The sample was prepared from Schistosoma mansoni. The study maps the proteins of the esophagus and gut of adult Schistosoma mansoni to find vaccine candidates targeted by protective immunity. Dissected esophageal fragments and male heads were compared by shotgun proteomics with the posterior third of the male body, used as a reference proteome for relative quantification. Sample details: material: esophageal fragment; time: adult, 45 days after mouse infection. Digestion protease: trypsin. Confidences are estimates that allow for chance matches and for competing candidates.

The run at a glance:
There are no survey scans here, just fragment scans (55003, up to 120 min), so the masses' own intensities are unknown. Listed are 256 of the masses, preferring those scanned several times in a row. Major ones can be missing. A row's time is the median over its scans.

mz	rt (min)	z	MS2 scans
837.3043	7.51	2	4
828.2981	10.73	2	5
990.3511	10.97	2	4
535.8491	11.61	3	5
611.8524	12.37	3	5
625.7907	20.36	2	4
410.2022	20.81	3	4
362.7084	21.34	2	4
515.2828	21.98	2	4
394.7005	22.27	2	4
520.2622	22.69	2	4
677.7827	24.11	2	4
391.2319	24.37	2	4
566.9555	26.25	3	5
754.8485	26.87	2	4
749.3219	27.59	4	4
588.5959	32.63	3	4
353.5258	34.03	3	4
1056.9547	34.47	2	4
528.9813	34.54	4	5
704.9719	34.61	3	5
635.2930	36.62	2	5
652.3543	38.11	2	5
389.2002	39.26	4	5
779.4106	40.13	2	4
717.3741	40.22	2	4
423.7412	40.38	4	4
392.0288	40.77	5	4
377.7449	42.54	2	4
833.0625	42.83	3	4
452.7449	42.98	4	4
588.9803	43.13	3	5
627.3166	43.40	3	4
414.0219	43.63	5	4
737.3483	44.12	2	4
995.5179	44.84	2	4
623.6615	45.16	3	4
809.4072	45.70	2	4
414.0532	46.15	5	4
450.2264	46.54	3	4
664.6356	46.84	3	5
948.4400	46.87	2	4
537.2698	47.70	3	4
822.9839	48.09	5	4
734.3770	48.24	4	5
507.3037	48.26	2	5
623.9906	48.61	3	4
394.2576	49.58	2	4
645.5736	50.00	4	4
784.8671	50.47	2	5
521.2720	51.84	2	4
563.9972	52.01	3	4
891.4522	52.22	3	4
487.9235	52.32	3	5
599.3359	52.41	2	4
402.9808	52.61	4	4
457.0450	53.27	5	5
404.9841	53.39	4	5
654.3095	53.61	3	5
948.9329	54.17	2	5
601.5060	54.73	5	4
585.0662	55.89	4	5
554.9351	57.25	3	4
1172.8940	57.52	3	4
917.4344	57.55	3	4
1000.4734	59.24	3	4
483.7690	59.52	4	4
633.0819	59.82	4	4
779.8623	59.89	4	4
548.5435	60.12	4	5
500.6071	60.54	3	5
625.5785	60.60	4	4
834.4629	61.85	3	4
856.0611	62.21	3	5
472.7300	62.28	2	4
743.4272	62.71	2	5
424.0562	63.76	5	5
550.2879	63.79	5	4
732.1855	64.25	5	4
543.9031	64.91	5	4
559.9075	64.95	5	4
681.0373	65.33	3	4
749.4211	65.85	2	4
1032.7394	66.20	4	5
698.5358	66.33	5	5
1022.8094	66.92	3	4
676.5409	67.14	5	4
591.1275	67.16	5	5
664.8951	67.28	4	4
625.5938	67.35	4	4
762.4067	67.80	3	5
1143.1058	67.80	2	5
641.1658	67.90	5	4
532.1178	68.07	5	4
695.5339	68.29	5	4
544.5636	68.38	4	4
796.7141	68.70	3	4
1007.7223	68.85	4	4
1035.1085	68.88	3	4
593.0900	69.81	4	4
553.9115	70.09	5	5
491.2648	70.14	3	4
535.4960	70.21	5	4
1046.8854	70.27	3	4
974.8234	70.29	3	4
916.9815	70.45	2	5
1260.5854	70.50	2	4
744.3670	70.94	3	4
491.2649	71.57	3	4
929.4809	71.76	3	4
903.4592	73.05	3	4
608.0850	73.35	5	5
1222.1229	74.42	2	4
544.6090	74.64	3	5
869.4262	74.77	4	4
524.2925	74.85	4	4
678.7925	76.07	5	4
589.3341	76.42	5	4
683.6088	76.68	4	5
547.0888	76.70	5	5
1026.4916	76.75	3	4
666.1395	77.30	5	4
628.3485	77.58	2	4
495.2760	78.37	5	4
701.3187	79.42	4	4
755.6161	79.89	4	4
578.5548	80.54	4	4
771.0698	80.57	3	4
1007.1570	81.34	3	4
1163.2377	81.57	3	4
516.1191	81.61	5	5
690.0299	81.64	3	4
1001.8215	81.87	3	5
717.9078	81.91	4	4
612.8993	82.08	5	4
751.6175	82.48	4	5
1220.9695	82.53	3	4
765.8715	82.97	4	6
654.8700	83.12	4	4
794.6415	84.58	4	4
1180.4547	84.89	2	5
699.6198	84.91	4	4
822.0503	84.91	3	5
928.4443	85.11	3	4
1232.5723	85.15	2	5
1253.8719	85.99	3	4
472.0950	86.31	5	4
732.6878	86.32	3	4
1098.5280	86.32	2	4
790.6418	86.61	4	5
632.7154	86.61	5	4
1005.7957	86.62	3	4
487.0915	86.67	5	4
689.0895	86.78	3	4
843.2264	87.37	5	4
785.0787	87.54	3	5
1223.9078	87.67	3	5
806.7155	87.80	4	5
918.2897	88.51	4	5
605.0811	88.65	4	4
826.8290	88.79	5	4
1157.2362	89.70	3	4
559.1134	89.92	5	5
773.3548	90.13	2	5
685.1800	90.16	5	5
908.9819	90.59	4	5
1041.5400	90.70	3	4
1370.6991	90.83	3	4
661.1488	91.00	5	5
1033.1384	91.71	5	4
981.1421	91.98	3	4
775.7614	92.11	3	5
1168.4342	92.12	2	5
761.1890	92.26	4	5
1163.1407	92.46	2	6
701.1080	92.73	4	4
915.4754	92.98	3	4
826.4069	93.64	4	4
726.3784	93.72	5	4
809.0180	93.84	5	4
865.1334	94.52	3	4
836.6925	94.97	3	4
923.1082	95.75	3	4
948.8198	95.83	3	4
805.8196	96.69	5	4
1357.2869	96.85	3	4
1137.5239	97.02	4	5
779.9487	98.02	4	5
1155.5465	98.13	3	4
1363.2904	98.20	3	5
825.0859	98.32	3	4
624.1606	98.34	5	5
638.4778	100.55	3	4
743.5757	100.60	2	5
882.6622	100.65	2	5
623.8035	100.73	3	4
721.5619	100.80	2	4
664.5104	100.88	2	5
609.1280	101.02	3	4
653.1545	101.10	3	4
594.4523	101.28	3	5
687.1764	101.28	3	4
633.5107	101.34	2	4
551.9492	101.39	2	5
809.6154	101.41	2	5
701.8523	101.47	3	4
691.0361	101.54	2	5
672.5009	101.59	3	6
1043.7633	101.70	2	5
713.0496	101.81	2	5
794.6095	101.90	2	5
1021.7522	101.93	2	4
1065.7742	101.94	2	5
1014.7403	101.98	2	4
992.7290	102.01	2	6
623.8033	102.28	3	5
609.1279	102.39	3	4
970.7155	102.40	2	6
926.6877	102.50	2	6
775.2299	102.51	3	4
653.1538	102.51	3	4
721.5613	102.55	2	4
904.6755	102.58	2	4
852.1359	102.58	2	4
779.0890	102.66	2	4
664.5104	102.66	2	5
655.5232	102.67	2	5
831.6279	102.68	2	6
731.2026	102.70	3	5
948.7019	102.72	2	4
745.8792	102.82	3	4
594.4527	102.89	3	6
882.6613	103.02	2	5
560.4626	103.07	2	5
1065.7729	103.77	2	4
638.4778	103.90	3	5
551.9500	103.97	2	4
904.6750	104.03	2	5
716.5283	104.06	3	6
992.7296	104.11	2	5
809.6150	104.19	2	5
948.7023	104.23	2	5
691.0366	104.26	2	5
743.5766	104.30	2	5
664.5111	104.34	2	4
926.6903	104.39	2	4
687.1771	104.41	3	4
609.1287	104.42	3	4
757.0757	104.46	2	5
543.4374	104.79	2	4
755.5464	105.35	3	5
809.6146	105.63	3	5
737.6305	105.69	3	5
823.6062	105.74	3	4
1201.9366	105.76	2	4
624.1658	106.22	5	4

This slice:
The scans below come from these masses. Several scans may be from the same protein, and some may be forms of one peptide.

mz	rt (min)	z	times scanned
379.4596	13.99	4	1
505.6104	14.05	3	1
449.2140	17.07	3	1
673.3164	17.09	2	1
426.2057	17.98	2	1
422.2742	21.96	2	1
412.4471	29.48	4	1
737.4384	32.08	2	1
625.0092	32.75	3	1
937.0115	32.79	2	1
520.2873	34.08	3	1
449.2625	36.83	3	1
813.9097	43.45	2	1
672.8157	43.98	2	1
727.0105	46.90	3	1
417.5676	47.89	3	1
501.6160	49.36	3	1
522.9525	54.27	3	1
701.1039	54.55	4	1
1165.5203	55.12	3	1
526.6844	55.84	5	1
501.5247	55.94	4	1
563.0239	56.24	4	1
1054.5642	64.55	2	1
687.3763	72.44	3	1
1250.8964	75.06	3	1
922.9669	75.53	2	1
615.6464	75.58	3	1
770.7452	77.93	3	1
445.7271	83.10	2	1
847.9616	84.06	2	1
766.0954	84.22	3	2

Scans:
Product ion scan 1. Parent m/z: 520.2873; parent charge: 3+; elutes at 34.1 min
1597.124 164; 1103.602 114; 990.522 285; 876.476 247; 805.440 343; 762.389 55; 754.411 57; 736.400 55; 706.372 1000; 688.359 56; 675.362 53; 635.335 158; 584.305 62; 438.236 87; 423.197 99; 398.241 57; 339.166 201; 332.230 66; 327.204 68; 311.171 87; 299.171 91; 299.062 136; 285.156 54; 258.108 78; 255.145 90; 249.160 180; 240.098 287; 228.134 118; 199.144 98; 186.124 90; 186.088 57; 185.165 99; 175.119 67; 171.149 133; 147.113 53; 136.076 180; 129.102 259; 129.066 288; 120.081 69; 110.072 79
Fragment ions: y1 = 147.113; y3 = 332.230; y6 = 635.335; y7 = 706.372; y8 = 805.440; y9 = 876.476; y10 = 990.522; y11 = 1103.602; b2 = 258.108; b7 = 754.411; y1-H2O = 129.102; y7-H2O = 688.359; b2-H2O = 240.098; b3-H2O = 339.166; b4-H2O = 438.236; b7-H2O = 736.400; internal VV-CO = 171.149; internal NA = 186.088; internal GK = 186.124; internal VV = 199.144; internal QV = 228.134; internal NAV = 285.156; internal LNA = 299.171; internal QVV = 327.204; internal VLNA = 398.241
Suggested sequence: EQVVLNAVADTSGKK [near certain]

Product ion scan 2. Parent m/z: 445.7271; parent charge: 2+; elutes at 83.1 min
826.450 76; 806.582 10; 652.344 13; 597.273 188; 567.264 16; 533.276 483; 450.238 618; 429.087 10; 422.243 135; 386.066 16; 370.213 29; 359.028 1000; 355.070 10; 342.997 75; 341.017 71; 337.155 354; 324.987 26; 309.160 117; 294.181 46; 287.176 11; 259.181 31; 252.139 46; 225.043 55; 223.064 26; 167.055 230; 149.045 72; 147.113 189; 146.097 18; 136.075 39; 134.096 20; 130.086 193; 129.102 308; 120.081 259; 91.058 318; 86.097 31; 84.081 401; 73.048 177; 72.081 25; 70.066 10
Fragment ions: -
Suggested sequence: no reliable match

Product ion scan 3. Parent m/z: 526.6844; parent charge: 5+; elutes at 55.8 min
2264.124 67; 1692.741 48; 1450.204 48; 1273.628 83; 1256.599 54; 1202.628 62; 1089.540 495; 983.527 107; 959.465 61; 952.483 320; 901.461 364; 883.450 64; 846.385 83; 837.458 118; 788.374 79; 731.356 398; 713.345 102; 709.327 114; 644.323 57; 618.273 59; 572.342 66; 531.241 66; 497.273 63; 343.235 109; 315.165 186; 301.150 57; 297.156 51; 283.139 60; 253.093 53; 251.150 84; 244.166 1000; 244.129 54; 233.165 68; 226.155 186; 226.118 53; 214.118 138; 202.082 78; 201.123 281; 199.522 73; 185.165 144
Fragment ions: y2 = 244.166; y3 = 343.235; y5 = 572.342; y8 = 837.458; y9 = 952.483; y10 = 1089.540; y11 = 1202.628; b2 = 201.123; b6 = 644.323; b7 = 731.356; b9 = 901.461; y2-H2O = 226.155; b5-H2O = 497.273; b7-H2O = 713.345; b9-H2O = 883.450; internal NS = 202.082; internal VN = 214.118; internal DK = 244.129; internal IH = 251.150; internal HD = 253.093; internal VNS-H2O = 283.139; internal VNS = 301.150; internal DKA = 315.165
Suggested sequence: LSDKAESLGLVNSIIHDAGHTQVPK [very likely]

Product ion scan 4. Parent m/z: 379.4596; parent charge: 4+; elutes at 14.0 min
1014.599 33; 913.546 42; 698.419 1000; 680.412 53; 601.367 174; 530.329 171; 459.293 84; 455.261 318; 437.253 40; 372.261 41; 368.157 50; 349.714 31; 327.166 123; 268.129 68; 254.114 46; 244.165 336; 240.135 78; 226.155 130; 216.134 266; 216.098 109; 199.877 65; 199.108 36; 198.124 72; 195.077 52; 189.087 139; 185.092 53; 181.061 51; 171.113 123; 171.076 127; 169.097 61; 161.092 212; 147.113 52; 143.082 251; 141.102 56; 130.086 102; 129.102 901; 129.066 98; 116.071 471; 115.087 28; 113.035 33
Fragment ions: y1 = 147.113; y2 = 244.165; y3 = 372.261; y4 = 459.293; y5 = 530.329; y6 = 601.367; y7 = 698.419; y7^2 = 349.714; y9 = 913.546; y10 = 1014.599; b2 = 189.087; y1-H2O = 129.102; y1-NH3 = 130.086; y2-H2O = 226.155; y7-H2O = 680.412; b2-H2O = 171.076; a2 = 161.092; internal AA-CO = 115.087; internal PA-CO = 141.102; internal AA = 143.082; internal PA = 169.097; internal PT-CO = 171.113; internal SK-H2O = 198.124; internal PT = 199.108; internal TN = 216.098; internal SK = 216.134; internal PAA = 240.135; internal PAAS = 327.166; internal PAASK = 455.261
Suggested sequence: STTNPTSKPAASKPK [near certain]

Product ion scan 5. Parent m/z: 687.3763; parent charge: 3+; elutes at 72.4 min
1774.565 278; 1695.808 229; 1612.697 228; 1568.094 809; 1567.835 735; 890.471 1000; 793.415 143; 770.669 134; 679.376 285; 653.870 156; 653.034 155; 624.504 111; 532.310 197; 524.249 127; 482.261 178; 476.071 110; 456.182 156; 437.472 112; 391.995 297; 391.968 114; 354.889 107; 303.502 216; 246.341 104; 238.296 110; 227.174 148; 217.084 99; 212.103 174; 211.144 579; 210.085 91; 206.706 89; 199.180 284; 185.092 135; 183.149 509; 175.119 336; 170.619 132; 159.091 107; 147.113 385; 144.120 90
Fragment ions: y1 = 147.113; y6 = 532.310; y7 = 679.376; y8 = 793.415; y9 = 890.471; b2 = 227.174; b15-H2O = 1567.835; a2 = 199.180; internal PIVGD = 482.261
Suggested sequence: LIPIVGDTFVDPNFGTGAVK [very likely]

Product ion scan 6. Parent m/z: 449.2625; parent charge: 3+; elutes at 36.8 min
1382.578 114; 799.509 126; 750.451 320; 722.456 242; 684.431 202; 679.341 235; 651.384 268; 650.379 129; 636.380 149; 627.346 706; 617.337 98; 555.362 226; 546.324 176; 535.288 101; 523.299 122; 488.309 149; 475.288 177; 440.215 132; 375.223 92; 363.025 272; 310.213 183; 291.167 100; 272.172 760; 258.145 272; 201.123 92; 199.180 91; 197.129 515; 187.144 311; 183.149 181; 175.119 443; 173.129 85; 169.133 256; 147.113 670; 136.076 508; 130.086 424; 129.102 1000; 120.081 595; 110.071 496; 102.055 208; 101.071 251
Fragment ions: y1 = 147.113; y3 = 375.223; y4 = 488.309; y6 = 684.431; y1-H2O = 129.102; y1-NH3 = 130.086; y2-H2O = 258.145; internal PVI = 310.213; immonium E = 102.055; immonium Y = 136.076
Suggested sequence: KYPSSVPVIVEK [very likely]

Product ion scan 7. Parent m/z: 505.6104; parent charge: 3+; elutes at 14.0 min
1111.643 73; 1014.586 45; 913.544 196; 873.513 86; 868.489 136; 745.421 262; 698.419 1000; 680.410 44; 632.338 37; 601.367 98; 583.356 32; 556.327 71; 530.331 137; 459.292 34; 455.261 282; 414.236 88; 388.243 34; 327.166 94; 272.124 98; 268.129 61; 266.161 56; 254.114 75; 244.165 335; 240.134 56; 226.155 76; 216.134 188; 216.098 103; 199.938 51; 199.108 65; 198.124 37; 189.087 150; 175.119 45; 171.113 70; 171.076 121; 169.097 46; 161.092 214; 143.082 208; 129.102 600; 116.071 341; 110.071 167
Same neutral mass as scan 4, at another charge and at about the same time. Recurring here: scan 4's b2, y2, y4, y5, y6, y7, y9 and y10.
Fragment ions: y2 = 244.165; y4 = 459.292; y5 = 530.331; y6 = 601.367; y7 = 698.419; y9 = 913.544; y10 = 1014.586; y11 = 1111.643; y11^2 = 556.327; b2 = 189.087; y1-H2O = 129.102; y2-H2O = 226.155; y6-H2O = 583.356; y7-H2O = 680.410; b2-H2O = 171.076; b3-H2O = 272.124; a2 = 161.092; internal AA = 143.082; internal PA = 169.097; internal PT-CO = 171.113; internal SK-H2O = 198.124; internal PT = 199.108; internal TN = 216.098; internal SK = 216.134; internal PAA = 240.134; internal PAAS = 327.166; internal PTSK = 414.236; internal PAASK = 455.261
Suggested sequence: STTNPTSKPAASKPK [near certain]

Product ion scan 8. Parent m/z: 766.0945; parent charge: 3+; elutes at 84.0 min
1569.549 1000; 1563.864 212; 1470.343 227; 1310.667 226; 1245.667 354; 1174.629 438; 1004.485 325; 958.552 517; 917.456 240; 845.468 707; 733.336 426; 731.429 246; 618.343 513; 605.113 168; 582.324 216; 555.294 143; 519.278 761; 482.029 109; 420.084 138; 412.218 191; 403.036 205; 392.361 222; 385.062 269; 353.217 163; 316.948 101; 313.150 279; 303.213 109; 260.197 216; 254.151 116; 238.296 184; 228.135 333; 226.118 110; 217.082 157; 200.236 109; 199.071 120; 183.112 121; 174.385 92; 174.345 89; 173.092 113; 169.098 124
Fragment ions: y2 = 260.197; y5 = 519.278; y6 = 618.343; y7 = 731.429; y8 = 845.468; y9 = 958.552; y11 = 1174.629; y12 = 1245.667; b4-H2O = 313.150; b5-H2O = 412.218; b7-H2O = 582.324; internal PA = 169.098; internal TA = 173.092; internal SE-H2O = 199.071; internal SE = 217.082; internal GPA = 226.118; internal IN = 228.135; internal PALA = 353.217
Suggested sequence: GTATVLGIGPALASEINLVSGDLK [very likely]

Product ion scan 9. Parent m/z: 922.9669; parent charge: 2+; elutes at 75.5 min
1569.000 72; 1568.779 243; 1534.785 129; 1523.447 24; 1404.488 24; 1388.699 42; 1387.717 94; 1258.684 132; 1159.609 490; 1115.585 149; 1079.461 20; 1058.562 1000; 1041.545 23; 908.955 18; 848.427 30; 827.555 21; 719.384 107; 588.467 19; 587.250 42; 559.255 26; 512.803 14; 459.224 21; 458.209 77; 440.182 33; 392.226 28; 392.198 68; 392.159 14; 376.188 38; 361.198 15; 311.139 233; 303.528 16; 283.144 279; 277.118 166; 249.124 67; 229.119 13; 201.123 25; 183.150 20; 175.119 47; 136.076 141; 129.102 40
Fragment ions: y1 = 175.119; y2 = 361.198; y6 = 719.384; y7 = 848.427; y9 = 1058.562; y10 = 1159.609; y11 = 1258.684; y12 = 1387.717; y13 = 1534.785; b2 = 311.139; b3 = 458.209; b4 = 587.250; y9-NH3 = 1041.545; a2 = 283.144; a4 = 559.255; internal VT = 201.123; internal EV = 229.119; internal FE-CO = 249.124; internal FE = 277.118; internal FEV = 376.188; internal YFE = 440.182; immonium Y = 136.076
Suggested sequence: FYFEVTPIESTGLWR [near certain]

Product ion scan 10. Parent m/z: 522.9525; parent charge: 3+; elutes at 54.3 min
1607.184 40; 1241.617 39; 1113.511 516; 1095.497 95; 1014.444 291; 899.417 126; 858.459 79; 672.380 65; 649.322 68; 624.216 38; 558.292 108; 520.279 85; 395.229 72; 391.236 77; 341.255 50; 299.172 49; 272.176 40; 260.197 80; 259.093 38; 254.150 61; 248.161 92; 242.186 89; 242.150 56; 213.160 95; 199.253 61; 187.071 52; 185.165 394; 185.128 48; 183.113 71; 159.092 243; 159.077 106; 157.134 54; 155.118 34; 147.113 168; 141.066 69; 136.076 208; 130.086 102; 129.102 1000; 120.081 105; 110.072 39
Fragment ions: y1 = 147.113; y2 = 260.197; y3 = 391.236; y4 = 520.279; y5 = 649.322; y7 = 899.417; y8 = 1014.444; y9 = 1113.511; y10 = 1241.617; b2 = 213.160; y1-H2O = 129.102; y1-NH3 = 130.086; y2-H2O = 242.186; y9-H2O = 1095.497; a2 = 185.165; internal EE = 259.093; internal VLK = 341.255; immonium Y = 136.076
Suggested sequence: IVLKVDSYEEMLK [near certain]

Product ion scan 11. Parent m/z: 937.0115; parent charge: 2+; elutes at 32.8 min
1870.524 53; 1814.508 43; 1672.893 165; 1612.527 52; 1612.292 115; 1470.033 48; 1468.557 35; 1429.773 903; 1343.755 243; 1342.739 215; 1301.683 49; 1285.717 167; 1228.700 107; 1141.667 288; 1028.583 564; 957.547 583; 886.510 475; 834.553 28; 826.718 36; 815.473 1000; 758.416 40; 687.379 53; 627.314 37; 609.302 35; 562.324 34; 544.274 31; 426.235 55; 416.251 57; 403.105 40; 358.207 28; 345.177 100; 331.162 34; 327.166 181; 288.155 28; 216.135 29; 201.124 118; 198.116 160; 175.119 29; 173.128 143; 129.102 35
Fragment ions: y8 = 815.473; y9 = 886.510; y10 = 957.547; y11 = 1028.583; y12 = 1141.667; y13 = 1228.700; y14 = 1285.717; y15 = 1342.739; y16 = 1429.773; y19 = 1672.893; b2 = 201.124; b3 = 288.155; b4 = 345.177; y1-H2O = 129.102; b4-H2O = 327.166; b5-H2O = 426.235; b8-H2O = 627.314; a2 = 173.128; internal SGVS = 331.162
Suggested sequence: TVSGVSGGSLAAAPSTAGVRK [near certain]

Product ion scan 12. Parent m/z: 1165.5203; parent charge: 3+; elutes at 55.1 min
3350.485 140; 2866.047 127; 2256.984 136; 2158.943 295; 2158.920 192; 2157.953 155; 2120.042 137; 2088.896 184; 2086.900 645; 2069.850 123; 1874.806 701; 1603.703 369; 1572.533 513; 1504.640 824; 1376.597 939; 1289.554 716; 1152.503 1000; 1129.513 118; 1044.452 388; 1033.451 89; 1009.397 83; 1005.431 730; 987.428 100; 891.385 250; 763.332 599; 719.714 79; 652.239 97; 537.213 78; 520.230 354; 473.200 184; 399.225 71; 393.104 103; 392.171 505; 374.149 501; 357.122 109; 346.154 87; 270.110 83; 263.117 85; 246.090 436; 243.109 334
Fragment ions: y3 = 392.171; y4 = 520.230; y6 = 763.332; y7 = 891.385; y8 = 1005.431; y9 = 1152.503; y10 = 1289.554; y11 = 1376.597; y12 = 1504.640; y13 = 1603.703; y18^2 = 1044.452; y19 = 2158.943; y20^2 = 1129.513; b2 = 246.090; b3 = 374.149; b4 = 537.213; b5 = 652.239; b9 = 1009.397; y17-NH3^2 = 987.428; b3-NH3 = 357.122; b18-NH3 = 1874.806; a3 = 346.154; internal NQ = 243.109; internal PDG = 270.110; internal ALDV = 399.225
Suggested sequence: MNQYDATNALDVAPDGSQVQSHFNQGWQGC(+57.02)R [very likely]

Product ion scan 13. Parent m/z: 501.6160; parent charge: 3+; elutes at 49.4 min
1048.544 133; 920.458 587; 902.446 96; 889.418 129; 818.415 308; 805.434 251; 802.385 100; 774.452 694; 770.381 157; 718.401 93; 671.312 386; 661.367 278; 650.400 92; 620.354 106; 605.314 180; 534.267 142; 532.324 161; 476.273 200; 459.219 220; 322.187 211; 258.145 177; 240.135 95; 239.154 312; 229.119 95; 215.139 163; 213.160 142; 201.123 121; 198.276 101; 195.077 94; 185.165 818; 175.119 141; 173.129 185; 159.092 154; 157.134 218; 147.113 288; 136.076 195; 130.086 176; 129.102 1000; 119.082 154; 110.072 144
Fragment ions: y1 = 147.113; y4 = 476.273; y5 = 605.314; y6 = 718.401; y7 = 805.434; y8 = 920.458; y9 = 1048.544; b2 = 213.160; y1-H2O = 129.102; y1-NH3 = 130.086; y2-H2O = 258.145; y8-H2O = 902.446; a2 = 185.165
Suggested sequence: LVELKDSIESLEK [near certain]

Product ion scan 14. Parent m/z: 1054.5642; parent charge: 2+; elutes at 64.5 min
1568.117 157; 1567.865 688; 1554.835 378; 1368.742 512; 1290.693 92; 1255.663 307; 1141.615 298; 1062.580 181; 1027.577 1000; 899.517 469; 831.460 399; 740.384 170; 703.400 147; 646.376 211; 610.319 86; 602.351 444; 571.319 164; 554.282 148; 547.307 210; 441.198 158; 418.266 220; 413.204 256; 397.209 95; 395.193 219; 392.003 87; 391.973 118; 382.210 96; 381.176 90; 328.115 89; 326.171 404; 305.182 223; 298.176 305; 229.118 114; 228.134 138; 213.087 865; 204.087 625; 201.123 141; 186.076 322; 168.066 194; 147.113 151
Fragment ions: y1 = 147.113; y3 = 305.182; y4 = 418.266; y5 = 547.307; y6 = 646.376; y8 = 831.460; y10 = 1027.577; y11 = 1141.615; y11^2 = 571.319; y12 = 1255.663; y13 = 1368.742; y15 = 1554.835; b2 = 229.118; b3 = 326.171; b4 = 441.198; b5 = 554.282; b7 = 740.384; a2 = 201.123; a3 = 298.176; a4 = 413.204; internal DP = 213.087; internal LN = 228.134; internal DPD = 328.115; internal PVGQ = 382.210; internal PVGQVE = 610.319
Suggested sequence: LDPDISVLNNPVGQVEIGTK [near certain]

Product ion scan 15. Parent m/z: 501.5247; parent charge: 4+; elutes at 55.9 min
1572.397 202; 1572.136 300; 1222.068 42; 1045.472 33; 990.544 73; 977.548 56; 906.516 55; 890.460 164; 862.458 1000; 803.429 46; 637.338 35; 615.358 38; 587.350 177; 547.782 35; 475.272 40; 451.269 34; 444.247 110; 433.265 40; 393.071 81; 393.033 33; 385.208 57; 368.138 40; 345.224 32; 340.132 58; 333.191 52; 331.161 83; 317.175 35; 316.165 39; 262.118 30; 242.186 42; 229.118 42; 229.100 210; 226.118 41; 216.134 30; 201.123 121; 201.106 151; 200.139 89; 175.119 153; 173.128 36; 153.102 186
Fragment ions: y1 = 175.119; y3 = 451.269; y6 = 862.458; y7 = 990.544; b2 = 216.134; b3 = 331.161; b4 = 444.247; b7^2 = 385.208
Suggested sequence: SKDIVEPMLKPQWYLR [near certain]

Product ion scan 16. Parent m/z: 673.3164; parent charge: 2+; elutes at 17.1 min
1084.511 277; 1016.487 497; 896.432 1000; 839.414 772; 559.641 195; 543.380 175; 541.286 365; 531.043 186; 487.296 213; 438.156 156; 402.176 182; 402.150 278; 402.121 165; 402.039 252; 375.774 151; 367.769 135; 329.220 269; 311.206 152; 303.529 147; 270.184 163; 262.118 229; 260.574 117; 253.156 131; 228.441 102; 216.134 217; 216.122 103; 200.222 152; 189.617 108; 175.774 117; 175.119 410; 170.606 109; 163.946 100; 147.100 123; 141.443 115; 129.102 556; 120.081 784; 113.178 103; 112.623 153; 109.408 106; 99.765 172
Fragment ions: y1 = 175.119; y5 = 541.286; y8 = 839.414; y9 = 896.432; y11 = 1084.511; b2 = 262.118; immonium F = 120.081
Suggested sequence: FNSTGPNSGTAHR [very likely]

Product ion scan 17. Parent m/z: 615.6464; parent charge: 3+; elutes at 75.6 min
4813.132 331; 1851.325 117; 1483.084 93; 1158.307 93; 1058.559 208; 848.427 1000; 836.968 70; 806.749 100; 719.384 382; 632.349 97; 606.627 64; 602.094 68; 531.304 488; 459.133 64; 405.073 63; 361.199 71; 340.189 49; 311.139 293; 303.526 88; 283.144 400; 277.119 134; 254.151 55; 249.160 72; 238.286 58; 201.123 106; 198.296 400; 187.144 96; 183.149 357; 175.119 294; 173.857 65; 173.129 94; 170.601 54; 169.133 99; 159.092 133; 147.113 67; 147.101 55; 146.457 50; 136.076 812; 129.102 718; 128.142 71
Same neutral mass as scan 9, at another charge and at about the same time. Shared peaks include scan 9's b2, y1, y2, y6, y7 and y9.
Fragment ions: y1 = 175.119; y2 = 361.199; y4 = 531.304; y5 = 632.349; y6 = 719.384; y7 = 848.427; y9 = 1058.559; b2 = 311.139; a2 = 283.144; internal VT-CO = 173.129; internal VT = 201.123; internal FE = 277.119; internal PIE = 340.189; immonium Y = 136.076; immonium W = 159.092
Suggested sequence: FYFEVTPIESTGLWR [near certain]

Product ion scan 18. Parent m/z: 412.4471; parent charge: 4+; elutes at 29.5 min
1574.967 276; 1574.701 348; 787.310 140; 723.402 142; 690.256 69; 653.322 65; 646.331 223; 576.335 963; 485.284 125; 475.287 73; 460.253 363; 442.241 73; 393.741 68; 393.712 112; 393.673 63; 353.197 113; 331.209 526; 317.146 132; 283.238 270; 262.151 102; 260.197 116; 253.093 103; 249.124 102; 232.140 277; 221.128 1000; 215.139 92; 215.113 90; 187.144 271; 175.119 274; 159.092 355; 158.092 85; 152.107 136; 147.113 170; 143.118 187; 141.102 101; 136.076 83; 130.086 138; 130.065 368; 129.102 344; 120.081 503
Fragment ions: y1 = 175.119; y2 = 232.140; y3 = 331.209; y4 = 460.253; y5 = 646.331; b2 = 215.139; y1-NH3 = 158.092; y2-NH3 = 215.113; y4-H2O = 442.241; a2 = 187.144; immonium W = 159.092
Suggested sequence: LTPAHDHNDWEVGR [very likely]

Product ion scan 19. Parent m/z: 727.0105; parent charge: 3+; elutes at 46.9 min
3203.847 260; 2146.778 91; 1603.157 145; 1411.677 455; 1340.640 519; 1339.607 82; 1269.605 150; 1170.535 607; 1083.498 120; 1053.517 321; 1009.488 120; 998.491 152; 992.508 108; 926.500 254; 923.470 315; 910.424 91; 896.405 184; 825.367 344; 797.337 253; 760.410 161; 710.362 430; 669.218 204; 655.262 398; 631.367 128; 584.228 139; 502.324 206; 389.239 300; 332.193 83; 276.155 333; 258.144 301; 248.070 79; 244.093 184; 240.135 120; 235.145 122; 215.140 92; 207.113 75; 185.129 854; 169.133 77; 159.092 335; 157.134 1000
Fragment ions: y2 = 276.155; y3 = 389.239; y4 = 502.324; y5 = 631.367; y6 = 760.410; y7 = 923.470; y8 = 1083.498; y9 = 1170.535; y10 = 1269.605; y11 = 1340.640; y12 = 1411.677; b2 = 185.129; b9 = 910.424; b10 = 1009.488; y2-H2O = 258.144; a2 = 157.134; internal C(+57.02)S = 248.070
Suggested sequence: IAAQC(+57.02)SHAAVSC(+57.02)YEEIIEK [near certain]

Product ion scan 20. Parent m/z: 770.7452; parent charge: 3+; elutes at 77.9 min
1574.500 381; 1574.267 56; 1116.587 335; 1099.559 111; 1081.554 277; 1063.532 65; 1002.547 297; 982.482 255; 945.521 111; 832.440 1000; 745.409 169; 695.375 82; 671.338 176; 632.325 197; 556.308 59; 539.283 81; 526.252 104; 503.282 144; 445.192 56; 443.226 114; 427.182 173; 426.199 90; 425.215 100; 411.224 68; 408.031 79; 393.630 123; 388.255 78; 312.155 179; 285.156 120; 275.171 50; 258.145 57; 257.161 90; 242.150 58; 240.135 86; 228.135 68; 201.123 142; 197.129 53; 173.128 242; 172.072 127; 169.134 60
Fragment ions: y2 = 275.171; y3 = 388.255; y4 = 503.282; y5 = 632.325; y6 = 745.409; y7 = 832.440; y8 = 945.521; y9 = 1002.547; y10 = 1116.587; b2 = 201.123; b3 = 258.145; b5 = 443.226; b6 = 556.308; b7 = 671.338; b10 = 982.482; b11 = 1081.554; y2-H2O = 257.161; y10-NH3 = 1099.559; b3-H2O = 240.135; b5-H2O = 425.215; b5-NH3 = 426.199; b6-NH3 = 539.283; b11-H2O = 1063.532; a2 = 173.128; internal PV-CO = 169.134; internal GN = 172.072; internal PV = 197.129; internal IN = 228.135; internal LQ = 242.150; internal LGN = 285.156; internal DPV = 312.155; internal PVDV = 411.224; internal DPVD = 427.182; internal SLED = 445.192
Suggested sequence: SLGNAIDPVDVINGISLEDLQK [near certain]

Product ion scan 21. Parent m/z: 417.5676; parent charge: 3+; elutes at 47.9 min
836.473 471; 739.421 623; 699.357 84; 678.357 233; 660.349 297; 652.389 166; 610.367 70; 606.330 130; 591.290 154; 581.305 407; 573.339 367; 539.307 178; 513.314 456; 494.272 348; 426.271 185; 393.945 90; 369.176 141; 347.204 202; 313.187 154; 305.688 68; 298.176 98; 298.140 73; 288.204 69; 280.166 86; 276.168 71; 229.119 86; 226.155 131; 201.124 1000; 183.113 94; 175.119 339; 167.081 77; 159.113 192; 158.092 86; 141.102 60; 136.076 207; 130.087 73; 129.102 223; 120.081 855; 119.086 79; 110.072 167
Fragment ions: y1 = 175.119; y2 = 276.168; y3 = 347.204; y4 = 494.272; y5 = 581.305; y6 = 678.357; b2 = 226.155; b3 = 313.187; b4 = 426.271; b5 = 573.339; y1-NH3 = 158.092; y6-H2O = 660.349; b7-H2O = 739.421; internal SL-H2O = 183.113; internal SL = 201.124; internal PSL-H2O = 280.166; internal PSL = 298.176; immonium F = 120.081
Suggested sequence: KPSLFPSFATR [near certain]

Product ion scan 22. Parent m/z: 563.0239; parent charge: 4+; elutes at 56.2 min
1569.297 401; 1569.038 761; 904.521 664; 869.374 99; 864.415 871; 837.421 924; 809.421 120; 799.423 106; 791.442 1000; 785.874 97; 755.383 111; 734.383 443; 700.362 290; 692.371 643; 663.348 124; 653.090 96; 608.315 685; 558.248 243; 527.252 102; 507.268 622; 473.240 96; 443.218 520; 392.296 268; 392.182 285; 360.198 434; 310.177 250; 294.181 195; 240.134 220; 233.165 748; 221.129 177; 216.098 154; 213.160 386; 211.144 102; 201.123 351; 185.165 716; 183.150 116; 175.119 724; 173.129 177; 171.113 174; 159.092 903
Fragment ions: y1 = 175.119; y3 = 360.198; y4 = 507.268; y5 = 608.315; y6 = 755.383; b6 = 700.362; b7 = 837.421; a7 = 809.421; immonium W = 159.092
Suggested sequence: FRPMPAHPSETGWFTFANR [very likely]

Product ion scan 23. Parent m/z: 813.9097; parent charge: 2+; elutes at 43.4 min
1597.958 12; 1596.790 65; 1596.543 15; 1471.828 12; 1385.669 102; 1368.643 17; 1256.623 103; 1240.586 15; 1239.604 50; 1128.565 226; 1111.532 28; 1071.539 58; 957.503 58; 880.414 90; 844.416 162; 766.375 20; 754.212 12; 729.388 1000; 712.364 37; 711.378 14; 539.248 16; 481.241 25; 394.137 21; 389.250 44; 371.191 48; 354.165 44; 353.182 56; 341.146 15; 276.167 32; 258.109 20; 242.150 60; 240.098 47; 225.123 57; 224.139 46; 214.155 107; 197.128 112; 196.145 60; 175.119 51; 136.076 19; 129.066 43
Fragment ions: y1 = 175.119; y2 = 276.167; y3 = 389.250; y6 = 729.388; y7 = 844.416; y8 = 957.503; y9 = 1071.539; y10 = 1128.565; y11 = 1256.623; y12 = 1385.669; b2 = 242.150; b3 = 371.191; y6-H2O = 711.378; y6-NH3 = 712.364; y10-NH3 = 1111.532; y11-NH3 = 1239.604; y12-NH3 = 1368.643; b2-H2O = 224.139; b2-NH3 = 225.123; b3-H2O = 353.182; b3-NH3 = 354.165; b4-H2O = 481.241; b5-NH3 = 539.248; b7-NH3 = 766.375; b8-H2O = 880.414; a2 = 214.155; internal EQ-H2O = 240.098; internal EQ = 258.109; internal PNE = 341.146
Suggested sequence: QLEQGNLDPNELTR [near certain]

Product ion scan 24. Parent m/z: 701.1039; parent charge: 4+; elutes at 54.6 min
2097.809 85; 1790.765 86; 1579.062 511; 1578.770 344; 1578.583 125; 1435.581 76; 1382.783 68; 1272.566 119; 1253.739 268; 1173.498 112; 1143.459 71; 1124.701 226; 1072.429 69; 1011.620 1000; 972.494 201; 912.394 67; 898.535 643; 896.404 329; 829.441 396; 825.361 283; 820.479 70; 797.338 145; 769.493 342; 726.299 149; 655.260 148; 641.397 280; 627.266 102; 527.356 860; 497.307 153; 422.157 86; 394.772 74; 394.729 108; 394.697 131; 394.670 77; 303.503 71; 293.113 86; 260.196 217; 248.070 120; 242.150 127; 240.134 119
Compared with scan 19, this peptide measures about 622.38 Da heavier. Moved by the same mass: that scan's y2 to 898.535 (y8 here), y3 to 1011.620 (y9 here), y4 to 1124.701 (y10 here), y5 to 1253.739 (y11 here), y6 to 1382.783 (y12 here).
Fragment ions: y2 = 260.196; y5 = 527.356; y6 = 641.397; y7 = 769.493; y8 = 898.535; y9 = 1011.620; y10 = 1124.701; y11 = 1253.739; y12 = 1382.783; b16 = 1790.765; y9-H2O^2 = 497.307; internal AAV = 242.150; internal C(+57.02)S = 248.070; internal YE = 293.113; internal YEE = 422.157
Suggested sequence: IAAQC(+57.02)SHAAVSC(+57.02)YEEIIEKNPGILK [very likely]

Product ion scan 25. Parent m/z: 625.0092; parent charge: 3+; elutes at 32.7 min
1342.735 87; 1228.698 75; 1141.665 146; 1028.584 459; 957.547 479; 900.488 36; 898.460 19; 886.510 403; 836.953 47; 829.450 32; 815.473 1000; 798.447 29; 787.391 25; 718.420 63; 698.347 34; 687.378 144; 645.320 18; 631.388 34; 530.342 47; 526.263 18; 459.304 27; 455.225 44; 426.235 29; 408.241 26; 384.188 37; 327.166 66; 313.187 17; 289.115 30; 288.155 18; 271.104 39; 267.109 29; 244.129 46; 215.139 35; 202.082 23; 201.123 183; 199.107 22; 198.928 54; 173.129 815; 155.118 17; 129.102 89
Same neutral mass as scan 11, at another charge and at about the same time. The peaks in common include that scan's b3, y8, y9, y10, y11, y12, y13 and y15.
Fragment ions: y4 = 459.304; y5 = 530.342; y6 = 631.388; y7 = 718.420; y8 = 815.473; y8^2 = 408.241; y9 = 886.510; y10 = 957.547; y11 = 1028.584; y12 = 1141.665; y13 = 1228.698; y15 = 1342.735; y19^2 = 836.953; b2 = 201.123; b3 = 288.155; b8 = 645.320; y1-H2O = 129.102; y8-NH3 = 798.447; b4-H2O = 327.166; b5-H2O = 426.235; b11-H2O = 898.460; a2 = 173.129; internal SGG = 202.082; internal VSG = 244.129; internal SGGS = 289.115
Suggested sequence: TVSGVSGGSLAAAPSTAGVRK [near certain]

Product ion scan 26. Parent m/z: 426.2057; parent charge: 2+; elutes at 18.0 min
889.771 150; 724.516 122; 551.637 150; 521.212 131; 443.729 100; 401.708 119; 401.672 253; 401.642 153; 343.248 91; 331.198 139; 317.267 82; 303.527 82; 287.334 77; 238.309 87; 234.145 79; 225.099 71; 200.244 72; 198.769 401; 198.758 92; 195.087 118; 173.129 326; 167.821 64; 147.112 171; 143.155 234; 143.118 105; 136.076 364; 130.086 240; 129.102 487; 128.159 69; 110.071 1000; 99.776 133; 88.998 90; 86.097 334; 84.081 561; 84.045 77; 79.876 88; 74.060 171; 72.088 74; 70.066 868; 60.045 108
Fragment ions: y1 = 147.112; y2 = 234.145; y3 = 331.198; b2 = 195.087; b4 = 521.212; y1-H2O = 129.102; y1-NH3 = 130.086; immonium S = 60.045; immonium P = 70.066; immonium K-NH3 = 84.081; immonium H = 110.071; immonium Y = 136.076
Suggested sequence: HGYYPSK [very likely]

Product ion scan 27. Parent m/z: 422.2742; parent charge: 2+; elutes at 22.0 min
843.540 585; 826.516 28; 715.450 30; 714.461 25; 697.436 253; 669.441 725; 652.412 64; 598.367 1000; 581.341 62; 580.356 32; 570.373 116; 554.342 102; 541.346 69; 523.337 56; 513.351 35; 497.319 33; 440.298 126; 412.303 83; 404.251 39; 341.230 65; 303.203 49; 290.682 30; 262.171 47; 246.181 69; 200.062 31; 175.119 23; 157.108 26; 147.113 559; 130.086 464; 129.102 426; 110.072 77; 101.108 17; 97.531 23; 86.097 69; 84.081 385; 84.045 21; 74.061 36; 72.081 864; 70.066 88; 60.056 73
Fragment ions: y1 = 147.113; y2 = 246.181; y3 = 303.203; y4 = 404.251; b3 = 341.230; b4 = 440.298; b5 = 541.346; b6 = 598.367; b7 = 697.436; y1-H2O = 129.102; y1-NH3 = 130.086; b5-H2O = 523.337; b5-H2O^2 = 262.171; b6-H2O = 580.356; b6-NH3 = 581.341; b6-H2O^2 = 290.682; a4 = 412.303; a5 = 513.351; a6 = 570.373; a7 = 669.441; parent = 843.540; immonium V = 72.081; immonium T = 74.061; immonium K-NH3 = 84.081; immonium L/I = 86.097; immonium K = 101.108
Suggested sequence: RALVTGVK [near certain]

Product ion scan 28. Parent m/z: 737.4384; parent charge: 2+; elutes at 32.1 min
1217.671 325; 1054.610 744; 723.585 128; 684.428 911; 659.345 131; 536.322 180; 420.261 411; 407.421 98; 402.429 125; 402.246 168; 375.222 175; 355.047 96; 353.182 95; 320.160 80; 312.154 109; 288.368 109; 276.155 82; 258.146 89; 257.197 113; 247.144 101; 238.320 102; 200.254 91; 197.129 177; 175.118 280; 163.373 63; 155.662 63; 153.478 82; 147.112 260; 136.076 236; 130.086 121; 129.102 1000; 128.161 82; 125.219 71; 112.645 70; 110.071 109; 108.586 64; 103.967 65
Relative to scan 6, the neutral mass is about 128.10 Da heavier. Recurring here: scan 6's y1, y3 and y6.
Fragment ions: y1 = 147.112; y2 = 276.155; y3 = 375.222; y6 = 684.428; y10 = 1054.610; y11 = 1217.671; b2 = 257.197; b3 = 420.261; y1-H2O = 129.102; y1-NH3 = 130.086; y2-H2O = 258.146; b3-H2O = 402.246; internal VP = 197.129; immonium Y = 136.076
Suggested sequence: KKYPSSVPVIVEK [near certain]

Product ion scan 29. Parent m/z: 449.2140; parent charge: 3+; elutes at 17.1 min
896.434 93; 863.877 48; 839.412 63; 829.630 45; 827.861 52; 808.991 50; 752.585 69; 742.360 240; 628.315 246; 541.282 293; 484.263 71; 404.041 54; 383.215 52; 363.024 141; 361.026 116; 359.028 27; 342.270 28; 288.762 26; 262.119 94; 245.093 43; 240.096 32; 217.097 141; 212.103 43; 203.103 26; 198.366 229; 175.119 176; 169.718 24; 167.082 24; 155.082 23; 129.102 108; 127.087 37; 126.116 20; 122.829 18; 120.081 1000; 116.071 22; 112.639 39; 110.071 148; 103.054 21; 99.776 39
The same neutral mass as scan 16, at another charge and at about the same time. Recurring here: scan 16's b2, y1, y5, y8 and y9.
Fragment ions: y1 = 175.119; y3 = 383.215; y4 = 484.263; y5 = 541.282; y6 = 628.315; y7 = 742.360; y8 = 839.412; y9 = 896.434; b2 = 262.119; b2-NH3 = 245.093; internal GP-CO = 127.087; internal GP = 155.082; internal PN = 212.103; immonium H = 110.071; immonium F = 120.081
Suggested sequence: FNSTGPNSGTAHR [near certain]

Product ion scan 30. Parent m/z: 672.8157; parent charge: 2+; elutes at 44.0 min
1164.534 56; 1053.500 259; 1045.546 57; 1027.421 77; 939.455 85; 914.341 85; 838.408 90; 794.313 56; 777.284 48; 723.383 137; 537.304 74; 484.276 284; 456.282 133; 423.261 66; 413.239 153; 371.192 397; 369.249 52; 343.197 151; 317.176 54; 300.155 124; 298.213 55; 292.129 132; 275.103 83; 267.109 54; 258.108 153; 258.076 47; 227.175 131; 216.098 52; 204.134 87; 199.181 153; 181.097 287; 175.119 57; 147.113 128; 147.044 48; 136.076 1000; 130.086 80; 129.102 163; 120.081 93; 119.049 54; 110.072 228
Fragment ions: y1 = 147.113; y3 = 423.261; y4 = 537.304; y5 = 723.383; y6 = 838.408; y7 = 939.455; y8 = 1053.500; b2 = 292.129; y1-H2O = 129.102; y1-NH3 = 130.086; y9-NH3 = 1164.534; b2-NH3 = 275.103; immonium Y = 136.076
Suggested sequence: YQNTDWNYIK [near certain]

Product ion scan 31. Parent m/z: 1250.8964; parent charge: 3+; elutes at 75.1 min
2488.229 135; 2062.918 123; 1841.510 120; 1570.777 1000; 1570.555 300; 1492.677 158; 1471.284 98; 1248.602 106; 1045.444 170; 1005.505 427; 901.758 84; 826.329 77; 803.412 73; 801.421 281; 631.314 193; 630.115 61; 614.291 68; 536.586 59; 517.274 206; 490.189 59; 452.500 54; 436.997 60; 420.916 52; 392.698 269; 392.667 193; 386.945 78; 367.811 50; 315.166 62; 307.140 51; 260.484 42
Fragment ions: y5 = 517.274; y6 = 631.314; y8 = 801.421; y10 = 1005.505; y12 = 1248.602; b10 = 1045.444; y3-NH3 = 315.166; y6-NH3 = 614.291; y8-NH3^2 = 392.698; internal WSTD = 490.189
Suggested sequence: VGWSTDDGNLIIGTDQYGFGYGADNEGFGLNGQQGK [toss-up]

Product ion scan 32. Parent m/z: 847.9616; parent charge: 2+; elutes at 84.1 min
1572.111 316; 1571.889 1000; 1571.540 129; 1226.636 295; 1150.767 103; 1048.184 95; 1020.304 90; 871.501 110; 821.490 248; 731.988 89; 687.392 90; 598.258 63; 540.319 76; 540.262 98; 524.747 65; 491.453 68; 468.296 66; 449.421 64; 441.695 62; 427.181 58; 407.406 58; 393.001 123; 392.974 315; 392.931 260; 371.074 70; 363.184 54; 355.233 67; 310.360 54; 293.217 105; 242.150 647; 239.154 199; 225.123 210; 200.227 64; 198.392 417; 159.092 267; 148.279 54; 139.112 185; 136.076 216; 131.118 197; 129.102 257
Fragment ions: y4 = 540.319; y5 = 687.392; y7 = 871.501; y10 = 1226.636; b2 = 242.150; b3 = 355.233; y1-H2O = 129.102; b2-NH3 = 225.123; internal PEEA = 427.181; internal PEEAL = 540.262
Suggested sequence: IQLNPEEALFFFVK [very likely]

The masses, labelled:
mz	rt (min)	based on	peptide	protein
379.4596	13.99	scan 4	STTNPTSKPAASKPK	Putative histone h1/h5 (G4V6K8)
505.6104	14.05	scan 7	STTNPTSKPAASKPK	Putative histone h1/h5 (G4V6K8)
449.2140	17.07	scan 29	FNSTGPNSGTAHR	Putative 4.1 G protein (A0A3Q0KRX1)
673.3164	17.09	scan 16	FNSTGPNSGTAHR	Putative 4.1 G protein (A0A3Q0KRX1)
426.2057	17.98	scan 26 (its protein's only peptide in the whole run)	HGYYPSK	CABIT domain-containing protein (A0A5K4F214) (rests on one peptide)
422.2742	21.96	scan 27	RALVTGVK	Putative histone h1/h5 (G4V6K8)
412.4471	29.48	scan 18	LTPAHDHNDWEVGR	Valine--tRNA ligase (A0A3Q0KJL0)
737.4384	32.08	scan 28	KKYPSSVPVIVEK	Putative gaba(A) receptor-associated protein (G4V6Z2)
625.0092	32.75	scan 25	TVSGVSGGSLAAAPSTAGVRK	Putative histone h1/h5 (G4V6K8)
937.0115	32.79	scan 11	TVSGVSGGSLAAAPSTAGVRK	Putative histone h1/h5 (G4V6K8)
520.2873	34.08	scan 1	EQVVLNAVADTSGKK	Valine--tRNA ligase (A0A3Q0KJL0)
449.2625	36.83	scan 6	KYPSSVPVIVEK	Putative gaba(A) receptor-associated protein (G4V6Z2)
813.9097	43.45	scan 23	QLEQGNLDPNELTR	Valine--tRNA ligase (A0A3Q0KJL0)
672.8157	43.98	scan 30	YQNTDWNYIK	PBPe domain-containing protein (A0A3Q0KG89)
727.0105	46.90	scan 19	IAAQC(+57.02)SHAAVSC(+57.02)YEEIIEK	peptidyl-tRNA hydrolase (G4VFP2)
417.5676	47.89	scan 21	KPSLFPSFATR	Putative 4.1 G protein (A0A3Q0KRX1)
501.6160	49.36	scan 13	LVELKDSIESLEK	Valine--tRNA ligase (A0A3Q0KJL0)
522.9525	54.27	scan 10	IVLKVDSYEEMLK	peptidyl-tRNA hydrolase (G4VFP2)
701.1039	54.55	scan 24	IAAQC(+57.02)SHAAVSC(+57.02)YEEIIEKNPGILK	peptidyl-tRNA hydrolase (G4VFP2)
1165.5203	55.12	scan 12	MNQYDATNALDVAPDGSQVQSHFNQGWQGC(+57.02)R	Putative 4.1 G protein (A0A3Q0KRX1)
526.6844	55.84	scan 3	LSDKAESLGLVNSIIHDAGHTQVPK	peptidyl-tRNA hydrolase (G4VFP2)
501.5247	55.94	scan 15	SKDIVEPMLKPQWYLR	Valine--tRNA ligase (A0A3Q0KJL0)
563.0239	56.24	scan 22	FRPMPAHPSETGWFTFANR	Putative 4.1 G protein (A0A3Q0KRX1)
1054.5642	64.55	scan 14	LDPDISVLNNPVGQVEIGTK	Putative 4.1 G protein (A0A3Q0KRX1)
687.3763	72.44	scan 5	LIPIVGDTFVDPNFGTGAVK	Valine--tRNA ligase (A0A3Q0KJL0)
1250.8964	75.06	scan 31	VGWSTDDGNLIIGTDQYGFGYGADNEGFGLNGQQGK (uncertain)	Putative 4.1 G protein (A0A3Q0KRX1), if the peptide is right
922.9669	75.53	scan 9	FYFEVTPIESTGLWR	Putative 4.1 G protein (A0A3Q0KRX1)
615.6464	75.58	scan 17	FYFEVTPIESTGLWR	Putative 4.1 G protein (A0A3Q0KRX1)
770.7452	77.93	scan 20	SLGNAIDPVDVINGISLEDLQK	Valine--tRNA ligase (A0A3Q0KJL0)
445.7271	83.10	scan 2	unknown	-
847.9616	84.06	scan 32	IQLNPEEALFFFVK	Putative gaba(A) receptor-associated protein (G4V6Z2)
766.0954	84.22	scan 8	GTATVLGIGPALASEINLVSGDLK	peptidyl-tRNA hydrolase (G4VFP2)

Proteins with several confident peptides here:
- Scans 1, 5, 13, 15, 18, 20 and 23: 7 peptides of Valine--tRNA ligase (A0A3Q0KJL0). These scans cover residues 50-64, 345-378, 440-455, 643-678 and 1072-1084 of its 1288 residues.
- Scans 3, 8, 10, 19 and 24: 5 peptides of peptidyl-tRNA hydrolase (G4VFP2). These scans cover residues 63-87 and 97-158 of its 161 residues.
- Scans 4, 7, 11, 25 and 27: 3 peptides of Putative histone h1/h5 (G4V6K8). These scans cover residues 2-22, 78-85 and 140-154 of its 193 residues.
- Scans 6, 28 and 32: 3 peptides of Putative gaba(A) receptor-associated protein (G4V6Z2). These scans cover residues 23-35 and 68-81 of its 124 residues.
- Scans 9, 12, 14, 16, 17, 21, 22 and 29: 6 peptides of Putative 4.1 G protein (A0A3Q0KRX1). These scans cover residues 60-72, 413-423, 456-474, 765-795, 806-820 and 1062-1081 of its 1086 residues. Scan 31 may belong here too.